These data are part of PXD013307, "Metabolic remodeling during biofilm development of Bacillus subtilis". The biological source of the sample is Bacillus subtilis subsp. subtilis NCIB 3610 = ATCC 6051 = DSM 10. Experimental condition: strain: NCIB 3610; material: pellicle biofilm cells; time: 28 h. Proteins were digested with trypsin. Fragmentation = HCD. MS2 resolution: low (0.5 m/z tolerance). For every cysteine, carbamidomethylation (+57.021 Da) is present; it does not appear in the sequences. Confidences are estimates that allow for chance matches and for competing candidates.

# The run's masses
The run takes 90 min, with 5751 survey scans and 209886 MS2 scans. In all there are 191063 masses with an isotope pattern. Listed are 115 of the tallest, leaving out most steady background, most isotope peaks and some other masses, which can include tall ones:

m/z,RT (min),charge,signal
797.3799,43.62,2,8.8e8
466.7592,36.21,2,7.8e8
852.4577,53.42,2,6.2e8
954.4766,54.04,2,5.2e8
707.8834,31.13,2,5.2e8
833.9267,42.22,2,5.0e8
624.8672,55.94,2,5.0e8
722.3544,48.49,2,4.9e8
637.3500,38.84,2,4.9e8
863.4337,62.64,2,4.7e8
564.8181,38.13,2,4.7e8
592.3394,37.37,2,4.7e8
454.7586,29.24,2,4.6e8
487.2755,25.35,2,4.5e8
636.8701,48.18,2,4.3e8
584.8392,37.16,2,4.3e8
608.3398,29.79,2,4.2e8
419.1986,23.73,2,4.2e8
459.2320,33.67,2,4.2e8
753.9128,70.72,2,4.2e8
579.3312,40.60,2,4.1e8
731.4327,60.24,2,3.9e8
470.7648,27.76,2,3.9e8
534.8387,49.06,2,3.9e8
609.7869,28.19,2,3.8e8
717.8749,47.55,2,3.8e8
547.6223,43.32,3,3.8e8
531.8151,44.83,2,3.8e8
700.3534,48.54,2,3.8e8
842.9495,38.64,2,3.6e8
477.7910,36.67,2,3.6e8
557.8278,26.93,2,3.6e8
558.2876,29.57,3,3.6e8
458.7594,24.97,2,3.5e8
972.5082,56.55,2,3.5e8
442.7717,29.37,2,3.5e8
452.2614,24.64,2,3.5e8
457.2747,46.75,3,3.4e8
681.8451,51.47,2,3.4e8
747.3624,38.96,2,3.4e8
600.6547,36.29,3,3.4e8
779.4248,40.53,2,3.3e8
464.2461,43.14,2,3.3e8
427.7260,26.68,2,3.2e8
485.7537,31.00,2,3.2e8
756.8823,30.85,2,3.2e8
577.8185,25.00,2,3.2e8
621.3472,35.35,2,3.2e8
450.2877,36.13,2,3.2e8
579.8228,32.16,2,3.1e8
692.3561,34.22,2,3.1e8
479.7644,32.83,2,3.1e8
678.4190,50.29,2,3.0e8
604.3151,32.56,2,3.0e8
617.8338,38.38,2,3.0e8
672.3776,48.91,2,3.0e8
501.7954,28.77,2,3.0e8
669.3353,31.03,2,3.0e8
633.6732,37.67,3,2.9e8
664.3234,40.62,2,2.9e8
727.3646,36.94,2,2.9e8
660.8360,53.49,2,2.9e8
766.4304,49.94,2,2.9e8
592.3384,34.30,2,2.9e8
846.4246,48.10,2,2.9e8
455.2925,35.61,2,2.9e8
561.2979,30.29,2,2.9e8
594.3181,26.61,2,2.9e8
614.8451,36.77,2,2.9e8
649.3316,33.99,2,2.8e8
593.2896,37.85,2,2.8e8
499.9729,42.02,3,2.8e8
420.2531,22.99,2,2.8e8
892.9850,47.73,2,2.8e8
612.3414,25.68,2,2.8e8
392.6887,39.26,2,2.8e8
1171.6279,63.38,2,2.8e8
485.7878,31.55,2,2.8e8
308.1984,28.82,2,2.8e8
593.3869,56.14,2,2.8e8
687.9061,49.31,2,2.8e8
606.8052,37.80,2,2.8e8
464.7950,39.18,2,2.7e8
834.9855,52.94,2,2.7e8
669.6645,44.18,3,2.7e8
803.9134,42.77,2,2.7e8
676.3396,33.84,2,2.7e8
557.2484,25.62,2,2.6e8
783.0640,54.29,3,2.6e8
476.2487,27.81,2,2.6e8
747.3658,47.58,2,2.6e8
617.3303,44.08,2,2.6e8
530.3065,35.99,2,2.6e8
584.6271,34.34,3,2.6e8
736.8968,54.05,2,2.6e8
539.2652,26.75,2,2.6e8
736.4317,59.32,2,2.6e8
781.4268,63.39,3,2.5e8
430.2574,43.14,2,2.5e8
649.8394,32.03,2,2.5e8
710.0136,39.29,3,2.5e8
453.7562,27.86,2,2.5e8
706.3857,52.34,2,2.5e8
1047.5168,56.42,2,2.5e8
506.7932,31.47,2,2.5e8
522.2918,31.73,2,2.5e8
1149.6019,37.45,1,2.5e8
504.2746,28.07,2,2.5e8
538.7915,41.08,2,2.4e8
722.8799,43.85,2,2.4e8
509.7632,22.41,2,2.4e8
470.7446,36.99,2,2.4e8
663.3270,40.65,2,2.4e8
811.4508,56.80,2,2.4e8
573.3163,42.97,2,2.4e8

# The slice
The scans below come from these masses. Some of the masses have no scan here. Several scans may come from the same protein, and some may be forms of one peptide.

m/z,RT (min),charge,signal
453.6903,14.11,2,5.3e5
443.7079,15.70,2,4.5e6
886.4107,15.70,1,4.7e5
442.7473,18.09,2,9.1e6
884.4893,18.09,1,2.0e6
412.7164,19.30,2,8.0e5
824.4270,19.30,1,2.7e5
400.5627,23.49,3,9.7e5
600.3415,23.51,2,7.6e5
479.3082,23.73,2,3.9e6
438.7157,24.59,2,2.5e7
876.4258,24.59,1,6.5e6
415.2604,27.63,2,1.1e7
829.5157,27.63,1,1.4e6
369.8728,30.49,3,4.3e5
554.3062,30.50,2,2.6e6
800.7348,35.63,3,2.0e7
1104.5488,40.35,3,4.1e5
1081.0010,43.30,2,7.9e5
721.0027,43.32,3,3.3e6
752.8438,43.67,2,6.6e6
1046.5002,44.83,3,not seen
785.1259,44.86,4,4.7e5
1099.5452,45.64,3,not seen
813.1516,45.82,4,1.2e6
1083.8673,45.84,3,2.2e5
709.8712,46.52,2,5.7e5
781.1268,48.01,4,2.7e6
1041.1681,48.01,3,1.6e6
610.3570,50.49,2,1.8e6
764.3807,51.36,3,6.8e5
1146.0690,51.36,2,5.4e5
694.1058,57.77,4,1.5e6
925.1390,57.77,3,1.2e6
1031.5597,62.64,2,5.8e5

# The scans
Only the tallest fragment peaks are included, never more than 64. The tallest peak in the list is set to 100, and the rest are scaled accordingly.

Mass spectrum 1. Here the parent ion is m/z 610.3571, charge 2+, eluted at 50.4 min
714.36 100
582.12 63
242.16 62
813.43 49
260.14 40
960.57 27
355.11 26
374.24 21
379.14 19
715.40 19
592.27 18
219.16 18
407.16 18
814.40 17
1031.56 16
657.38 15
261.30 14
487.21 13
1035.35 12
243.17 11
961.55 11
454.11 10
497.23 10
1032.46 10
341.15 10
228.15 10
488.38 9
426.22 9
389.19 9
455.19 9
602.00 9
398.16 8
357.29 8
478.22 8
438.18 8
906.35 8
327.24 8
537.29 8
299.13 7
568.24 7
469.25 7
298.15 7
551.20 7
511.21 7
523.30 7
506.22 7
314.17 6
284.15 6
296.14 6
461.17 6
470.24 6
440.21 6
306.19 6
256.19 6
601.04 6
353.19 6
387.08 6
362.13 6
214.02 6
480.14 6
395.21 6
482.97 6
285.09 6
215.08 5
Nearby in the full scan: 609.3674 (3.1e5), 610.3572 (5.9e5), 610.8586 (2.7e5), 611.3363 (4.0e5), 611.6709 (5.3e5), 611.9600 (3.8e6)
Fragment assignments: none
Peptide: unknown

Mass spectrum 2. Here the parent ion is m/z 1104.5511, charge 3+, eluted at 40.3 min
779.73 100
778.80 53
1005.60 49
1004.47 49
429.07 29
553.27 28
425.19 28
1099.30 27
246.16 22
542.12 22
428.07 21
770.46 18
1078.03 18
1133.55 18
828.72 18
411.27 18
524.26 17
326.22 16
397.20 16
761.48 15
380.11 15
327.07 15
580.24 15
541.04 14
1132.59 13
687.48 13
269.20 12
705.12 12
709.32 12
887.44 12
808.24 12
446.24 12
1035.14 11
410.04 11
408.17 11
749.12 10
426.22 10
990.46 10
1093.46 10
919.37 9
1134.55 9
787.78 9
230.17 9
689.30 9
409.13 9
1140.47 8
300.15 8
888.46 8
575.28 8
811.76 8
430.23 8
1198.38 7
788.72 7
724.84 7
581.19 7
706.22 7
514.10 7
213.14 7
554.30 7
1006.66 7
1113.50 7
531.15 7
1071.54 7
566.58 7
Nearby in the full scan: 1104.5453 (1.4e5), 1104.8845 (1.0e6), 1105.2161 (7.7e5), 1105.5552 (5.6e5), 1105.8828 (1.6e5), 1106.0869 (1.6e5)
Fragment assignments: 213.14: b2-NH3 | 230.17: b2 | 246.16: y2 | 428.07: b4-H2O | 429.07: b4-NH3 | 430.23: b4-NH3 iso1 | 446.24: b4 | 531.15: a5 | 542.12: b5-NH3 | 580.24: y5 | 581.19: y5 iso1 | 709.32: y6 | 778.80: y15^2 | 779.73: b13^2 | 808.24: y7 | 828.72: y16^2 or b14^2 | 1004.47: y9 | 1132.59: y10
Peptide: QTDTIYFTSHM(+15.99)DTVVPGNGVKPVVENGYVK (highly likely)

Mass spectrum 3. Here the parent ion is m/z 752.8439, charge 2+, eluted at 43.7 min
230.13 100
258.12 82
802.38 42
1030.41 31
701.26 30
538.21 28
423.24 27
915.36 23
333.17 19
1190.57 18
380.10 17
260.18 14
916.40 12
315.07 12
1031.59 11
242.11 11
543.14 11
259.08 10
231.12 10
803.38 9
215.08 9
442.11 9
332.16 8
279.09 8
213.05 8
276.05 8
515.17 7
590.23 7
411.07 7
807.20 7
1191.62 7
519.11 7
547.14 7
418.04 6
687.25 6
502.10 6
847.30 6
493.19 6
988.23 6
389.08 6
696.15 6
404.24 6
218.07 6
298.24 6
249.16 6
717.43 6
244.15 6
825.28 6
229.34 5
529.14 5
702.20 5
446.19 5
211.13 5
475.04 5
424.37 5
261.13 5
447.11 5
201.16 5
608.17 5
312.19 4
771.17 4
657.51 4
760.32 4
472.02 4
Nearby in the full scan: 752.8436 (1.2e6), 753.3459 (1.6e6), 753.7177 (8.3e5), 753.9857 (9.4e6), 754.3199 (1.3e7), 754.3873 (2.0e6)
Fragment assignments: 230.13: a2 | 242.11: y2-H2O | 258.12: b2 | 260.18: y2 | 315.07: b3 | 423.24: y3 | 424.37: y3 iso1 | 475.04: b4 | 538.21: y4 | 590.23: b5 | 701.26: y5 | 702.20: y5 iso1 | 717.43: y11^2 | 802.38: y6 | 803.38: y6 iso1 | 915.36: y7 | 916.40: y7 iso1 | 1030.41: y8 | 1031.59: y8 iso1 | 1190.57: y9 | 1191.62: y9 iso1
Peptide: AWGCDLTYDYIK (almost certain)

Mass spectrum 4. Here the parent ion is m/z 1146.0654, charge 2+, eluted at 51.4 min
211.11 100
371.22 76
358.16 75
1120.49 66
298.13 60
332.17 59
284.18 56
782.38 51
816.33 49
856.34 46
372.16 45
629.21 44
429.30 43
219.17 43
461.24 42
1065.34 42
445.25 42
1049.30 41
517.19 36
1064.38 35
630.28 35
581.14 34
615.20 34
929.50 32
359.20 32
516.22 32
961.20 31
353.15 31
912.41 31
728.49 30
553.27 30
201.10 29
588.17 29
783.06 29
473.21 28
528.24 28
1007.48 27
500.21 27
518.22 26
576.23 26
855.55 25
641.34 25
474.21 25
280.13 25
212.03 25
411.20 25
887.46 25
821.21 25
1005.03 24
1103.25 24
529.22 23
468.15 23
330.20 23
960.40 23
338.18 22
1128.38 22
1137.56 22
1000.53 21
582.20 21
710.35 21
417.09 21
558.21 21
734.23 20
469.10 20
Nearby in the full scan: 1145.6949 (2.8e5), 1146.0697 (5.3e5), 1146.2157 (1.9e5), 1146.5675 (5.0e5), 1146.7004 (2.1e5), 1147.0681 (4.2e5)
Fragment assignments: 284.18: b3 | 353.15: b4-H2O | 371.22: b4 | 461.24: y4 | 468.15: b5 | 558.21: y5-H2O | 576.23: y5 | 710.35: b7-H2O | 728.49: b7 | 782.38: y15^2 | 821.21: y7 | 856.34: y16^2 | 912.41: y17^2 | 961.20: y18^2 | 1007.48: y9 | 1064.38: y10
Peptide: AVLSPLFPTATEGGENMDSNLK (almost certain)

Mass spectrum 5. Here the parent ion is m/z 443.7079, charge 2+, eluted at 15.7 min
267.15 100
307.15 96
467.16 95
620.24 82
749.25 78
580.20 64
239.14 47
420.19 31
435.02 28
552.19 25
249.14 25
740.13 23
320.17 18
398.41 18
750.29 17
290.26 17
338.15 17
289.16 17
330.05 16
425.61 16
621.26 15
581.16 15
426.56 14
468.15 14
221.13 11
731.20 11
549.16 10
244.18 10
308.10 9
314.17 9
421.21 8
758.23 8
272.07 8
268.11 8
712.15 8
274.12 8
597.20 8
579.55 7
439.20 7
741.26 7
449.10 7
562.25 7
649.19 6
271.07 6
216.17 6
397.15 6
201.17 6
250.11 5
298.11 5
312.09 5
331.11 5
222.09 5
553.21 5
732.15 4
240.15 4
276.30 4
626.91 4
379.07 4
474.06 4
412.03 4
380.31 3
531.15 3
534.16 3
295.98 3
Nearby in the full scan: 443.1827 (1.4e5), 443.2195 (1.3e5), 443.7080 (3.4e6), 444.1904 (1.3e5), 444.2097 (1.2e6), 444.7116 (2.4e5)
Fragment assignments: 239.14: a2 | 249.14: b2-H2O | 267.15: b2 | 289.16: y2-H2O | 307.15: y2 | 320.17: b3-H2O | 338.15: b3 | 420.19: y3 | 421.21: y3 iso1 | 439.20: a4 | 449.10: b4-H2O | 467.16: b4 | 468.15: b4 iso1 | 531.15: y4-H2O | 549.16: y4 | 562.25: b5-H2O | 580.20: b5 | 581.16: b5 iso1 | 620.24: y5 | 621.26: y5 iso1 | 740.13: b6 | 741.26: b6 iso1 | 749.25: y6 | 750.29: y6 iso1
Peptide: HEAEICK (almost certain)

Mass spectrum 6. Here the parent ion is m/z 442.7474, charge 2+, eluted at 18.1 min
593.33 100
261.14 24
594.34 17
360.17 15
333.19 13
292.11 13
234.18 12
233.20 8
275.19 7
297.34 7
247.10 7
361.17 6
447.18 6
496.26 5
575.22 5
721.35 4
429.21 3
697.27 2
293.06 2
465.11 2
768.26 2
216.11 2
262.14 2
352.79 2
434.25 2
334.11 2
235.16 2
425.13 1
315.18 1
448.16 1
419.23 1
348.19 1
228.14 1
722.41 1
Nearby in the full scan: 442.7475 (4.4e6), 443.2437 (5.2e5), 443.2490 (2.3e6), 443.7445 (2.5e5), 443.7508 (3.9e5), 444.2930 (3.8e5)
Fragment assignments: 216.11: y2-H2O | 234.18: y2 | 275.19: b2-NH3 | 292.11: b2 | 297.34: y5^2 | 333.19: y3 | 496.26: y4 | 575.22: y5-H2O | 593.33: y5 | 594.34: y5 iso1
Peptide: YKPYVSK (almost certain)

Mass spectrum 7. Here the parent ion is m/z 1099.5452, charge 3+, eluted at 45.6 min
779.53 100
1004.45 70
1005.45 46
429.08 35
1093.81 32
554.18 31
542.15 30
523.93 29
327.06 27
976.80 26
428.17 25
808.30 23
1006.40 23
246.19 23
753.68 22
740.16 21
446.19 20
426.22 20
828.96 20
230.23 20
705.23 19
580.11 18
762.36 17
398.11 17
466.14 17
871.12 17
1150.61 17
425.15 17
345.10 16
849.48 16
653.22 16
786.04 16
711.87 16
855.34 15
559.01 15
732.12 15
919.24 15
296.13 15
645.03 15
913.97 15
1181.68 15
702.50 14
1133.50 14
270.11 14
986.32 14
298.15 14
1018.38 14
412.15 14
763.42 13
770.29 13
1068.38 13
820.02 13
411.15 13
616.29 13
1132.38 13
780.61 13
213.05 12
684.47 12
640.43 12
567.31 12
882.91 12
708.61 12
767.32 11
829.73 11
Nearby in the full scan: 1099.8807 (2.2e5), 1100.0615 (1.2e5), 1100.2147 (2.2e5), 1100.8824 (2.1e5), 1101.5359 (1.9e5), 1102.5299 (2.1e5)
Relative to scan 2, the neutral mass is about 15.02 Da lighter. The peaks in common include that scan's b4, y2, y5, y7, y9 and y10.
Fragment assignments: 213.05: b2-NH3 | 246.19: y2 | 327.06: b3-H2O | 345.10: b3 | 428.17: b4-H2O | 429.08: b4-NH3 | 446.19: b4 | 466.14: y4 | 542.15: b5-NH3 | 559.01: b5 | 580.11: y5 | 616.29: y11^2 | 645.03: y12^2 | 702.50: y13^2 | 705.23: b6-NH3 | 779.53: y15^2 | 808.30: y7 | 828.96: y16^2 | 919.24: b16^2 | 986.32: y19^2 or y9-H2O | 1004.45: y9 | 1005.45: y9 iso1 | 1093.81: precursor-H2O^3 | 1132.38: y10
Peptide: QTDTIYFTSHMDTVVPGN(+0.98)GVKPVVENGYVK (more likely than not); else QTDTIYFTSHMDTVVPGNGVKPVVEN(+0.98)GYVK (less likely)
Same sequence; the site is what is uncertain.

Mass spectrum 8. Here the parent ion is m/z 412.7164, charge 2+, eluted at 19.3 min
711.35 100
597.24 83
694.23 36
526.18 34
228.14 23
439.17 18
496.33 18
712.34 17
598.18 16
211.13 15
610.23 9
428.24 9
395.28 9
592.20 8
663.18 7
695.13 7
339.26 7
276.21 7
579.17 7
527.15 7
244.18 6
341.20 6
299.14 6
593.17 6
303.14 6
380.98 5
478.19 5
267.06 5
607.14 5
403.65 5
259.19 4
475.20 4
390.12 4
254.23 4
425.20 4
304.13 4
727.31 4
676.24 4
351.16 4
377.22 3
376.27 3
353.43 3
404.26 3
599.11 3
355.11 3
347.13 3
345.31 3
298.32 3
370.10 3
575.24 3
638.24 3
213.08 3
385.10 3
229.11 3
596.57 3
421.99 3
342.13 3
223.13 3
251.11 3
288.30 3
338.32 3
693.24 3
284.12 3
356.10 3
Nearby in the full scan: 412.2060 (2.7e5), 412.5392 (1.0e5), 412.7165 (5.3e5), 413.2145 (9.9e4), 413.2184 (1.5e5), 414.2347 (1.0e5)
Fragment assignments: 211.13: b2-NH3 | 228.14: b2 | 276.21: y2 | 299.14: b3 | 439.17: y3 | 526.18: y4 | 527.15: y4 iso1 | 597.24: y5 | 598.18: y5 iso1 | 711.35: y6 | 712.34: y6 iso1
Peptide: INASYRT (almost certain)

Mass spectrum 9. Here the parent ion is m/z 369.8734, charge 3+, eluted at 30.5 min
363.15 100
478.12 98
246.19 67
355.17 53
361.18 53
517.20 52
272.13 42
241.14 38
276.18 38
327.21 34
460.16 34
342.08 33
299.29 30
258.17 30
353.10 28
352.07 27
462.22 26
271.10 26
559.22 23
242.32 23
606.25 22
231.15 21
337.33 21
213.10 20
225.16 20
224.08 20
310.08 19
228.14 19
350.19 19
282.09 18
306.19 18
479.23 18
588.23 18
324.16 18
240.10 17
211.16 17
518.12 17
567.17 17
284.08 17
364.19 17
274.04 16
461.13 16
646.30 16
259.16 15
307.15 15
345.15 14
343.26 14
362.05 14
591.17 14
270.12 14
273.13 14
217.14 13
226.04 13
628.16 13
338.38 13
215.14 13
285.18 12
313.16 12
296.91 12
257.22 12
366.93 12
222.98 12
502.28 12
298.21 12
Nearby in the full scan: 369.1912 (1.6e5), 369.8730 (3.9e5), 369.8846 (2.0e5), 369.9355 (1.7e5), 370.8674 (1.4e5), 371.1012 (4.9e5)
Fragment assignments: 246.19: y2 | 276.18: b2 | 361.18: y3 | 362.05: y3 iso1 | 363.15: b3 | 364.19: b3 iso1 | 460.16: y4 | 478.12: b4 | 479.23: b4 iso1 | 517.20: y5 | 518.12: y5 iso1 | 591.17: b5
Peptide: KFSDLGVDVK (almost certain)

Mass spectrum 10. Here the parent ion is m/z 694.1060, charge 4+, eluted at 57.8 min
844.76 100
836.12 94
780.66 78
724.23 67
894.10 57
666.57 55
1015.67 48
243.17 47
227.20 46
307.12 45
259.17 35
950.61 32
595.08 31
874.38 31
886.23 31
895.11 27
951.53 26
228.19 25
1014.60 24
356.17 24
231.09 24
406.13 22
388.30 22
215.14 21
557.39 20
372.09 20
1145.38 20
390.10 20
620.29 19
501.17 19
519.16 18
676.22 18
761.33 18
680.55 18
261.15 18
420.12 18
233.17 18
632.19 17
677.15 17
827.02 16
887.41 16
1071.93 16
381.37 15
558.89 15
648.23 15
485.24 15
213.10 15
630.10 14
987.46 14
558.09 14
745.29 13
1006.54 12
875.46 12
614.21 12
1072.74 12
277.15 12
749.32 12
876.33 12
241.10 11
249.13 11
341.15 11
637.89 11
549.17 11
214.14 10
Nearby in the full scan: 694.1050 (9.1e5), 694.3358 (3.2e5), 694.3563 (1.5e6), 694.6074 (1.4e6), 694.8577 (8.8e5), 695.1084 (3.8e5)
Relative to scan 5, the neutral mass is about 1886.99 Da heavier. Recurring here: scan 5's y2, y3, y4, y5 and y6.
Fragment assignments: 227.20: b2 | 307.12: y2 | 356.17: b3 | 420.12: y3 | 485.24: b4 | 549.17: y4 | 614.21: b5-H2O | 620.29: y5 | 632.19: b5 | 666.57: y11^2 | 724.23: y12^2 | 745.29: b6 | 749.32: y6 | 780.66: y13^2 | 844.76: y14^2 | 874.38: b7 | 875.46: b7 iso1 | 886.23: y7 | 887.41: y7 iso1 | 894.10: y15^2 | 950.61: y16^2 | 987.46: b8 | 1014.60: y8 | 1071.93: y18^2 | 1145.38: y19^2
Peptide: LLEEFLELVQIDSETKHEAEICK (almost certain)

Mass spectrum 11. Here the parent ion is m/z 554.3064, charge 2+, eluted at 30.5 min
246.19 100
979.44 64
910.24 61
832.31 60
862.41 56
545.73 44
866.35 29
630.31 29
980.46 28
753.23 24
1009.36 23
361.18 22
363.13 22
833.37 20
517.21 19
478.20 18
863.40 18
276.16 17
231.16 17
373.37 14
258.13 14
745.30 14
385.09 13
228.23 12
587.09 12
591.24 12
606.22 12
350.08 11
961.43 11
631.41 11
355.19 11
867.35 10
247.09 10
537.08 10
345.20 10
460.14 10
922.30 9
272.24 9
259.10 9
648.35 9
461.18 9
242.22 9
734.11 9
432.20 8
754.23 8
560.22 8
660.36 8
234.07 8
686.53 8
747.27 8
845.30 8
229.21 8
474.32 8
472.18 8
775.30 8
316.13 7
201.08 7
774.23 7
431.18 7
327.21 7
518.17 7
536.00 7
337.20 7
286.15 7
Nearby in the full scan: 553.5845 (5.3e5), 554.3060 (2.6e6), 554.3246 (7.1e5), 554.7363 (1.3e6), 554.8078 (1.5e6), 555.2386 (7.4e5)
The same neutral mass as scan 9, in a different charge state and at about the same time. Shared peaks include scan 9's b2, b3, b4, b5, y2, y3 and y5.
Fragment assignments: 246.19: y2 | 258.13: b2-H2O | 276.16: b2 | 345.20: b3-H2O | 361.18: y3 | 363.13: b3 | 373.37: y7^2 | 460.14: b4-H2O or y4 | 478.20: b4 | 517.21: y5 | 518.17: y5 iso1 | 591.24: b5 | 630.31: y6 or b6-H2O | 648.35: b6 | 745.30: y7 | 747.27: b7 | 832.31: y8 | 833.37: y8 iso1 | 845.30: b8-NH3 | 862.41: b8 | 863.40: b8 iso1 | 961.43: b9 | 979.44: y9 | 980.46: y9 iso1
Peptide: KFSDLGVDVK (almost certain)

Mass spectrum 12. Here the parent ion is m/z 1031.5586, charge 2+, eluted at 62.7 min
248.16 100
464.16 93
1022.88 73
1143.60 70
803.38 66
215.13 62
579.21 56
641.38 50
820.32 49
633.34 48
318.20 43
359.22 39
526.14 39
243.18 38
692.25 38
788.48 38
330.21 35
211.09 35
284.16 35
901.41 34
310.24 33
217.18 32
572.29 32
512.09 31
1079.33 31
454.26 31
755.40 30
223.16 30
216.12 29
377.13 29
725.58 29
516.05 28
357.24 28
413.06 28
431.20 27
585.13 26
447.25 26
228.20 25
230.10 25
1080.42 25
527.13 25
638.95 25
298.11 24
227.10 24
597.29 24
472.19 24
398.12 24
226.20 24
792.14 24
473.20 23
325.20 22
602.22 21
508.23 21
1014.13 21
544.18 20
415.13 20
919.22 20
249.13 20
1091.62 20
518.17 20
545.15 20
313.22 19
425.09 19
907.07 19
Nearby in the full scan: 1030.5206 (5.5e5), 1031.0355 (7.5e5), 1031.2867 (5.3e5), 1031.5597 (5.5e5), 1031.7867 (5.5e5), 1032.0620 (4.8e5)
Fragment assignments: 230.10: y2-H2O | 248.16: y2 | 377.13: y3 | 447.25: y4-NH3 | 464.16: y4 | 572.29: b9^2 or y10-H2O^2 | 579.21: y5 | 641.38: b5 | 692.25: y6 | 788.48: b6 | 820.32: y7 | 901.41: b7 | 1022.88: precursor-H2O^2 | 1143.60: b9
Peptide: RLLEEFLELVQIDSETK (almost certain)

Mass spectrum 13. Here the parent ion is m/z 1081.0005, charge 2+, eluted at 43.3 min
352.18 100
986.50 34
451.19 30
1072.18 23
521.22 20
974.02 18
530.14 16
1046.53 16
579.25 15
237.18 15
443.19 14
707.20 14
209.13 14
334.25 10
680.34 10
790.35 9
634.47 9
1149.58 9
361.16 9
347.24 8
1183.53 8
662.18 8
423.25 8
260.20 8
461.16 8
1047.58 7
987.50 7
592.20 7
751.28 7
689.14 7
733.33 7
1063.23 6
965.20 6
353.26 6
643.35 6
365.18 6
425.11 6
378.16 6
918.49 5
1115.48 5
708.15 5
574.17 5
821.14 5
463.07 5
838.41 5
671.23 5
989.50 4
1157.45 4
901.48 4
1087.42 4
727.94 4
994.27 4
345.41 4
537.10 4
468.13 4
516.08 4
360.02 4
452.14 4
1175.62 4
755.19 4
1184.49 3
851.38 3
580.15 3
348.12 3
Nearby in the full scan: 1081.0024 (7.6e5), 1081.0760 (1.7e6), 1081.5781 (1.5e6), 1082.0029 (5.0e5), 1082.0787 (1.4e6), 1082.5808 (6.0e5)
Fragment assignments: 260.20: y2 | 360.02: b3 | 361.16: y3 | 443.19: b4-H2O | 461.16: b4 | 521.22: y4 | 574.17: b5-H2O | 592.20: b5 | 634.47: y5 | 689.14: b6-H2O | 707.20: b6 | 708.15: b6 iso1 | 727.94: y14^2 | 918.49: y8 | 989.50: y9 | 1046.53: y10 | 1047.58: y10 iso1 | 1072.18: precursor-H2O^2 | 1087.42: a10 | 1115.48: b10 | 1183.53: y11 | 1184.49: y11 iso1
Peptide: EDDTMDITGHGAGNLICTLK (almost certain)

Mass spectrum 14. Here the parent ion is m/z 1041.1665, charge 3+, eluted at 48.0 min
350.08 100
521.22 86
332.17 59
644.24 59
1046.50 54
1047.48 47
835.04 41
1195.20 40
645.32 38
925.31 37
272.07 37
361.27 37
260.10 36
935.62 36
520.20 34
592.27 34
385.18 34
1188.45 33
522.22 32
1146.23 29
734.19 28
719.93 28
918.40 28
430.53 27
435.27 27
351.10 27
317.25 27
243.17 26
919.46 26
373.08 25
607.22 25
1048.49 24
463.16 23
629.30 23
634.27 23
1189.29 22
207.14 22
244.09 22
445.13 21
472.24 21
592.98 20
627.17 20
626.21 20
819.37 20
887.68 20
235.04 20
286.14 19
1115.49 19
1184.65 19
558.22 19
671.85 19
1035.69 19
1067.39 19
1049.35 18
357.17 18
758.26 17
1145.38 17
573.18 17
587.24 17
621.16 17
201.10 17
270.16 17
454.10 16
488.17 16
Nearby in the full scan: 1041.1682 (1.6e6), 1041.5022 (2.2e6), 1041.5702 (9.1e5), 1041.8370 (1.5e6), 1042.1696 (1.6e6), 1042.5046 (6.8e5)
Against scan 13, this peptide measures about 960.49 Da heavier. Shared peaks include scan 13's y2, y3, y4, y5, y8 and y10.
Fragment assignments: 207.14: a2 | 235.04: b2 | 260.10: y2 | 350.08: b3 | 351.10: b3 iso1 | 361.27: y3 | 445.13: b4-H2O | 463.16: b4 | 520.20: b5 | 521.22: y4 | 522.22: y4 iso1 | 592.27: y11^2 | 634.27: y5 | 734.19: b7 | 918.40: y8 | 1046.50: y10 | 1067.39: b20^2 | 1188.45: b23^2 or b11-NH3
Peptide: FSDLGVDVKEDDTMDITGHGAGNLICTLK (almost certain)

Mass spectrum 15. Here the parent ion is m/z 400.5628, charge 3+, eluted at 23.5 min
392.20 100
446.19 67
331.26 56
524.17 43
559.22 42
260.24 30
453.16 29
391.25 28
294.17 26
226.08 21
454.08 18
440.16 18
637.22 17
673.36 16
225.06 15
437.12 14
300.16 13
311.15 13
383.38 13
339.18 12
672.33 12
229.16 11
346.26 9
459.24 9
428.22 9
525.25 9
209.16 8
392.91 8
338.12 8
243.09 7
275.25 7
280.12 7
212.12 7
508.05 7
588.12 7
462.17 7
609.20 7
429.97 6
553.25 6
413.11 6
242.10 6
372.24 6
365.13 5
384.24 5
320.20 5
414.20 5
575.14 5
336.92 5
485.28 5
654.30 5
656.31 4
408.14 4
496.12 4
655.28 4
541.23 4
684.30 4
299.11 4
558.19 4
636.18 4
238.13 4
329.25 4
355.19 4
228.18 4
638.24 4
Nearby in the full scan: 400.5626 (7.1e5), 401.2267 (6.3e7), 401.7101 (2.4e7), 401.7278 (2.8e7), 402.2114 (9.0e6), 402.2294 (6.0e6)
Fragment assignments: 225.06: y6^3 | 229.16: b2 | 275.25: y2 | 346.26: y3 | 428.22: b8^2 | 440.16: b4-NH3 | 459.24: y4 | 672.33: y6
Peptide: NNLDANVIAKK (highly likely)

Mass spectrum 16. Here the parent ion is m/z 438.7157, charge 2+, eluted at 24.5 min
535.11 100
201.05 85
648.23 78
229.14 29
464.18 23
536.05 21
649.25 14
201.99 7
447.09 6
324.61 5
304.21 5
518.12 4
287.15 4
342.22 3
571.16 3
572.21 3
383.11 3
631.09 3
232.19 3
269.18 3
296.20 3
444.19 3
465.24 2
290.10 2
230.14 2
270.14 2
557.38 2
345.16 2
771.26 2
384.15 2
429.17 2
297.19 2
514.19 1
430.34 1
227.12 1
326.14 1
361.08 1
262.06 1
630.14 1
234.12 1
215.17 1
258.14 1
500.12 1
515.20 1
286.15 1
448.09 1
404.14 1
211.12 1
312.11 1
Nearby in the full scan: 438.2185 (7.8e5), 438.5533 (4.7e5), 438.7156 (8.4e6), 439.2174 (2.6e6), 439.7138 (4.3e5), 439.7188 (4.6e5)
Fragment assignments: 201.05: a2 | 229.14: b2 | 287.15: y2-NH3 | 304.21: y2 | 324.61: y5^2 | 342.22: b3 | 447.09: y3-NH3 | 448.09: y3-NH3 iso1 | 464.18: y3 | 465.24: y3 iso1 | 518.12: y4-NH3 | 535.11: y4 | 536.05: y4 iso1 | 648.23: y5 | 649.25: y5 iso1
Peptide: DLIACER (highly likely)

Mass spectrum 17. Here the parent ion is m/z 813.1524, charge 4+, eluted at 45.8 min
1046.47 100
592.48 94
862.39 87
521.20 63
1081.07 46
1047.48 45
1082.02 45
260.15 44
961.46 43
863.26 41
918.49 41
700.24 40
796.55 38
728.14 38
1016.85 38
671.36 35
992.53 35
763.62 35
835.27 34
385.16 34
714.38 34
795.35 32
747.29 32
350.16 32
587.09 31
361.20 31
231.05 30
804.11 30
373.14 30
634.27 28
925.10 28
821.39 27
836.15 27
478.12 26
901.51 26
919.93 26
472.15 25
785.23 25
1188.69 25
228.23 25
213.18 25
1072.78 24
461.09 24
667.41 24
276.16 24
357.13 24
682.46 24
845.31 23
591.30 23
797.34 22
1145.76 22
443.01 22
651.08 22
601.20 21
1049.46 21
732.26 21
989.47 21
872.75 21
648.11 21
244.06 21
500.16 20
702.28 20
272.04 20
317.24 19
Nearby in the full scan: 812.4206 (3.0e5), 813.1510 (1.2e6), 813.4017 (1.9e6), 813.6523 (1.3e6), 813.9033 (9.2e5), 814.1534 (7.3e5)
Against scan 14, the neutral mass is about 128.10 Da heavier. Recurring here: scan 14's y2, y3, y4, y5, y8, y10 and y11^2. Moved by the same mass: scan 14's b3 to 478.12 (b4 here), b4 to 591.30 (b5 here), b7 to 862.39 (b8 here).
Fragment assignments: 260.15: y2 | 276.16: b2 | 361.20: y3 | 461.09: b4-NH3 | 478.12: b4 | 521.20: y4 | 591.30: b5 | 592.48: y11^2 | 634.27: y5 | 667.41: b12^2 | 747.29: b7 or y6 | 763.62: y21^3 | 785.23: y15^2 | 835.27: y23^3 or b24^3 | 845.31: b8-NH3 | 862.39: b8 | 863.26: b8 iso1 | 872.75: b25^3 | 901.51: y17^2 | 918.49: y8 | 961.46: b9 | 989.47: y9 | 1016.85: y19^2 | 1046.47: y10 | 1047.48: y10 iso1 | 1081.07: y20^2
Peptide: KFSDLGVDVKEDDTMDITGHGAGNLICTLK (almost certain)

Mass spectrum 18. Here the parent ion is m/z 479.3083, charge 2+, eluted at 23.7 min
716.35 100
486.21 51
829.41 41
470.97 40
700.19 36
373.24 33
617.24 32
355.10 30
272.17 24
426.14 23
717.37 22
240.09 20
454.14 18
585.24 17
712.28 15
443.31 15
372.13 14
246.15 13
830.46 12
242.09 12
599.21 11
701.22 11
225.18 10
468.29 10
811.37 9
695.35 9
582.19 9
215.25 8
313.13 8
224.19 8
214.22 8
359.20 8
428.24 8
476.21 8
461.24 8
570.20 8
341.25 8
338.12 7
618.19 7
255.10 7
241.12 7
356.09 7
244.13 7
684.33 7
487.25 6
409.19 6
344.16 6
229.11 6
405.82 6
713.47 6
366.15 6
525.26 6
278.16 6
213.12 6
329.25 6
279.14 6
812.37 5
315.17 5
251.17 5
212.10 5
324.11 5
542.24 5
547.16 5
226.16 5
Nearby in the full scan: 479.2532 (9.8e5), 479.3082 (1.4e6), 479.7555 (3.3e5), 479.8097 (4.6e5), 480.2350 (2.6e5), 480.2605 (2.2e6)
Fragment assignments: 214.22: a2 | 229.11: y2-NH3 | 242.09: b2 | 246.15: y2 | 313.13: a3 | 324.11: b3-NH3 | 359.20: y3 | 542.24: y5-H2O | 582.19: b6-NH3 | 599.21: b6 | 617.24: y6 | 618.19: y6 iso1 | 684.33: a7 | 695.35: b7-NH3 | 712.28: b7 | 713.47: b7 iso1 | 716.35: y7 | 717.37: y7 iso1 | 811.37: b8 | 829.41: y8 | 830.46: y8 iso1
Peptide: KIVGSNLVK (almost certain)

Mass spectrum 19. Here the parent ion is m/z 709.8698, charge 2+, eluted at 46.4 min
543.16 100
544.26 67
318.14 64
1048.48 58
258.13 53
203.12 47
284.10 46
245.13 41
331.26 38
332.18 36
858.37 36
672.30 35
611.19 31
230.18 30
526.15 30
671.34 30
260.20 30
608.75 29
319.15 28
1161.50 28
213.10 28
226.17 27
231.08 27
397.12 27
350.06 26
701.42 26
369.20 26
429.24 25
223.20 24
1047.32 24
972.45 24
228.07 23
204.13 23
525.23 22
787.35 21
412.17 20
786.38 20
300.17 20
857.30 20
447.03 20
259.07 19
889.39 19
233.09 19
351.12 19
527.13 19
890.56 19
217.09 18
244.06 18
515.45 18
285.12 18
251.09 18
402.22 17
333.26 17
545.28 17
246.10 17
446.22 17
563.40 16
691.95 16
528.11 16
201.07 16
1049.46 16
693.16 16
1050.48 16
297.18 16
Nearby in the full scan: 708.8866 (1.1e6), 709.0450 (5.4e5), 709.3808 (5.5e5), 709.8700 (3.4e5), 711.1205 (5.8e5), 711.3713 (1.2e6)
Fragment assignments: none
Peptide: unassigned

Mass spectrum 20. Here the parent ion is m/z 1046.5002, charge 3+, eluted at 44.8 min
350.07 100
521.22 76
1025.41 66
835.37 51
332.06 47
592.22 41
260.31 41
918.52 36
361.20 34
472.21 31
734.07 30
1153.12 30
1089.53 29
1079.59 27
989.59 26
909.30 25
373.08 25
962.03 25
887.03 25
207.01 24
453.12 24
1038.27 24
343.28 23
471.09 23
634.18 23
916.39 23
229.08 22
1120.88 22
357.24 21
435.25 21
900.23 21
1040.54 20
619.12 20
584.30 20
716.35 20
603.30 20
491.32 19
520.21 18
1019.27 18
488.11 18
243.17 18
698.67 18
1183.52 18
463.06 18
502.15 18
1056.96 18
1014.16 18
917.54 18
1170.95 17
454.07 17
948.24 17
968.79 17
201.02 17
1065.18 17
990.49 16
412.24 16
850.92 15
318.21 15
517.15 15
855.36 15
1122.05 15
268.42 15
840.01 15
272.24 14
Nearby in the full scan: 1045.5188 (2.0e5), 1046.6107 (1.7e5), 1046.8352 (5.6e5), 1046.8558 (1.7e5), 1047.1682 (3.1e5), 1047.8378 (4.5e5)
Against scan 14, this peptide measures about 16.00 Da heavier. Shared peaks include scan 14's b4, b5, y2, y3, y4, y5, y8 and y11^2.
Fragment assignments: 207.01: a2 | 243.17: y2-NH3 | 260.31: y2 | 332.06: b3-H2O | 343.28: y3-H2O | 350.07: b3 | 361.20: y3 | 463.06: b4 | 502.15: b5-H2O | 520.21: b5 | 521.22: y4 | 592.22: y11^2 | 603.30: b11^2 | 619.12: b6 | 634.18: y5 | 716.35: b7-H2O | 835.37: b24^3 | 909.30: y17^2 | 918.52: y8 | 989.59: y9 | 990.49: y9 iso1 | 1040.54: precursor-H2O^3 | 1153.12: y21^2 | 1183.52: y11
Peptide: FSDLGVDVKEDDTM(+15.99)DITGHGAGNLICTLK (almost certain)

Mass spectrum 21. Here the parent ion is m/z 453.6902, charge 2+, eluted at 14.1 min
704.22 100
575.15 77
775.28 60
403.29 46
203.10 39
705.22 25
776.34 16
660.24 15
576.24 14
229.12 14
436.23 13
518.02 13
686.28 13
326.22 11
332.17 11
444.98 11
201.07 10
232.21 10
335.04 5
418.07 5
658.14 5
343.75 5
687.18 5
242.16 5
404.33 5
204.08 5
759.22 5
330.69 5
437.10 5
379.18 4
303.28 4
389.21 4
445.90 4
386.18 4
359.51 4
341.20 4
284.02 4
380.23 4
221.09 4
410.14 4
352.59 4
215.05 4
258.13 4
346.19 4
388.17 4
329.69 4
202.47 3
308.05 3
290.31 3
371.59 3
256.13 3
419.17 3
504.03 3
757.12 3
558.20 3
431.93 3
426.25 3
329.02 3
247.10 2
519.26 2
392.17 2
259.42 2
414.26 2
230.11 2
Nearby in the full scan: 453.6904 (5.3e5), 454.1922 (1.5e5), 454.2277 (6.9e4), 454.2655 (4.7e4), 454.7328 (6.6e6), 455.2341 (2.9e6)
Fragment assignments: 203.10: b2 | 215.05: y2-NH3 | 232.21: y2 | 332.17: b3 | 346.19: y3 | 386.18: y4-NH3 | 389.21: b4 | 403.29: y4 | 404.33: y4 iso1 | 444.98: precursor-H2O^2 | 504.03: b5 | 518.02: y5 | 558.20: y6-NH3 | 575.15: y6 | 576.24: y6 iso1 | 658.14: b7-NH3 | 686.28: y7-H2O | 704.22: y7 | 705.22: y7 iso1 | 775.28: y8 | 776.34: y8 iso1
Peptide: MAEGDGNGR (almost certain)

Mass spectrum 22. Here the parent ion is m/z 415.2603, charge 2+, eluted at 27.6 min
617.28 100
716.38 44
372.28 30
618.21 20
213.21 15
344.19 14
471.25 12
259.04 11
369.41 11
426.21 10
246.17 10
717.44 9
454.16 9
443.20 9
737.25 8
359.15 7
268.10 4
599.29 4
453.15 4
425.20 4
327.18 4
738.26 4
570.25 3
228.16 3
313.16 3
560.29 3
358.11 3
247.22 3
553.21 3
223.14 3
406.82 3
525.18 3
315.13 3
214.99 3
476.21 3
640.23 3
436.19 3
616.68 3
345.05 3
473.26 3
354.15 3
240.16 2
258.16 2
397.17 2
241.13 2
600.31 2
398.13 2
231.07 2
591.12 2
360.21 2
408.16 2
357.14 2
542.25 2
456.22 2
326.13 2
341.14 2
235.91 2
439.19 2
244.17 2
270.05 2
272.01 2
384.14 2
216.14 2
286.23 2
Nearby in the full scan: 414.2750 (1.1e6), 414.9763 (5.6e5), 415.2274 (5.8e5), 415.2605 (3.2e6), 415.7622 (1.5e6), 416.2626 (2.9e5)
Compared with scan 18, this peptide measures about 128.10 Da lighter. Recurring here: that scan's y2, y3, y6 and y7. Moved by the same mass: that scan's b6 to 471.25 (b5 here).
Fragment assignments: 213.21: b2 | 228.16: y2-H2O | 246.17: y2 | 359.15: y3 | 360.21: y3 iso1 | 443.20: a5 | 453.15: b5-H2O | 454.16: b5-NH3 | 471.25: b5 | 473.26: y4 | 560.29: y5 | 599.29: y6-H2O | 617.28: y6 | 618.21: y6 iso1 | 716.38: y7 | 717.44: y7 iso1
Peptide: IVGSNLVK (almost certain)

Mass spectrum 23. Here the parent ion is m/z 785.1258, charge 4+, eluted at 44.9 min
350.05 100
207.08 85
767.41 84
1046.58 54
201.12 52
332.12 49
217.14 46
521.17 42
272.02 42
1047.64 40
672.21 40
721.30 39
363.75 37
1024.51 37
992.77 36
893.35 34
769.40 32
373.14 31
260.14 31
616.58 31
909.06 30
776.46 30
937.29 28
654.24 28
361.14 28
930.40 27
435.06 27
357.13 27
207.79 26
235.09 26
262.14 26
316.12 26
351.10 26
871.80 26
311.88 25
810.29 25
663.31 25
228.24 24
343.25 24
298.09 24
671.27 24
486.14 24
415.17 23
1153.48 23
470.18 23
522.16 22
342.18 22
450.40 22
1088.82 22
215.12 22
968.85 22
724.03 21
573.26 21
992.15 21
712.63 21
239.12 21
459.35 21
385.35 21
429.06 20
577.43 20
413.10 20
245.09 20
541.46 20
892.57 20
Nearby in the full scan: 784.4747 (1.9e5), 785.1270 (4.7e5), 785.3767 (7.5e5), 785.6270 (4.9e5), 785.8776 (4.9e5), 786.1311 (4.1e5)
Same neutral mass as scan 20, at another charge and at about the same time. Shared peaks include that scan's b3, y2, y3, y4 and y21^2.
Fragment assignments: 207.08: a2 | 235.09: b2 | 260.14: y2 | 350.05: b3 | 351.10: b3 iso1 | 361.14: y3 | 521.17: y4 | 671.27: y13^2 | 892.57: y25^3 | 1024.51: y19^2 | 1046.58: y10 or b19^2 | 1088.82: y20^2 | 1153.48: y21^2
Peptide: FSDLGVDVKEDDTM(+15.99)DITGHGAGNLICTLK (almost certain)

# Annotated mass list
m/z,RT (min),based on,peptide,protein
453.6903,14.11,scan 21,MAEGDGNGR,argJ
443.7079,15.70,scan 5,HEAEICK,yqjE
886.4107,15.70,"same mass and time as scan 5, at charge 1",HEAEICK,yqjE
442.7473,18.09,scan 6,YKPYVSK,yhjA
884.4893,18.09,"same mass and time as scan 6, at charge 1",YKPYVSK,yhjA
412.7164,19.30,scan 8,INASYRT,argJ
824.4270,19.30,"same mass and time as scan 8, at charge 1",INASYRT,argJ
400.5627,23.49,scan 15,NNLDANVIAKK,argJ
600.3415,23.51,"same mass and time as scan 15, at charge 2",NNLDANVIAKK,argJ
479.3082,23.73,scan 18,KIVGSNLVK,argJ
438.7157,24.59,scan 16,DLIACER,yhjA
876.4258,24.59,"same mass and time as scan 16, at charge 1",DLIACER,yhjA
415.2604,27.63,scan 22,IVGSNLVK,argJ
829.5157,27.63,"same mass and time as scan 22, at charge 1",IVGSNLVK,argJ
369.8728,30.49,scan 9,KFSDLGVDVK,yqjE
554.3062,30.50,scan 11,KFSDLGVDVK,yqjE
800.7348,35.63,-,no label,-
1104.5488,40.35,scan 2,QTDTIYFTSHM(+15.99)DTVVPGNGVKPVVENGYVK,yqjE
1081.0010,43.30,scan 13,EDDTMDITGHGAGNLICTLK,yqjE
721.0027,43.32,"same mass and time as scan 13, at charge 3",EDDTMDITGHGAGNLICTLK,yqjE
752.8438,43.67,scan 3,AWGCDLTYDYIK,argJ
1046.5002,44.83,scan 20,FSDLGVDVKEDDTM(+15.99)DITGHGAGNLICTLK,yqjE
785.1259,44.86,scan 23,FSDLGVDVKEDDTM(+15.99)DITGHGAGNLICTLK,yqjE
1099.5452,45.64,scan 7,QTDTIYFTSHMDTVVPGN(+0.98)GVKPVVENGYVK (uncertain),"yqjE, if the peptide is right"
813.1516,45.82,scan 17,KFSDLGVDVKEDDTMDITGHGAGNLICTLK,yqjE
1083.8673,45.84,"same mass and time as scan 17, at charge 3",KFSDLGVDVKEDDTMDITGHGAGNLICTLK,yqjE
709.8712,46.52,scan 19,no label,-
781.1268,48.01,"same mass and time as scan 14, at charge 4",FSDLGVDVKEDDTMDITGHGAGNLICTLK,yqjE
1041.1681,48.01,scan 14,FSDLGVDVKEDDTMDITGHGAGNLICTLK,yqjE
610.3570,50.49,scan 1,no label,-
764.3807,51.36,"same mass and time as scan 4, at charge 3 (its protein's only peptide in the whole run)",AVLSPLFPTATEGGENMDSNLK,cgeA (rests on one peptide)
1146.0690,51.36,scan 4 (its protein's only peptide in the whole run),AVLSPLFPTATEGGENMDSNLK,cgeA (rests on one peptide)
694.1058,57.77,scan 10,LLEEFLELVQIDSETKHEAEICK,yqjE
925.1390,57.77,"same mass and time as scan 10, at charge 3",LLEEFLELVQIDSETKHEAEICK,yqjE
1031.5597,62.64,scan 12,RLLEEFLELVQIDSETK,yqjE

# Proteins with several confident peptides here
- Scans 2, 5, 9, 10, 11, 12, 13, 14, 17, 20 and 23: 8 peptides of Uncharacterized protein YqjE (yqjE, P54542). These scans cover residues 6-29, 34-63 and 67-96 of its 371 residues. Scan 7 may belong here too.
- Scans 3, 8, 15, 18, 21 and 22: 6 peptides of Arginine biosynthesis bifunctional protein ArgJ (argJ, P36843). These scans cover residues 294-312 and 379-406 of its 406 residues.
- Scans 6 and 16: 2 peptides of Uncharacterized protein YhjA (yhjA, O07555). These scans cover residues 63-69 and 83-89 of its 89 residues.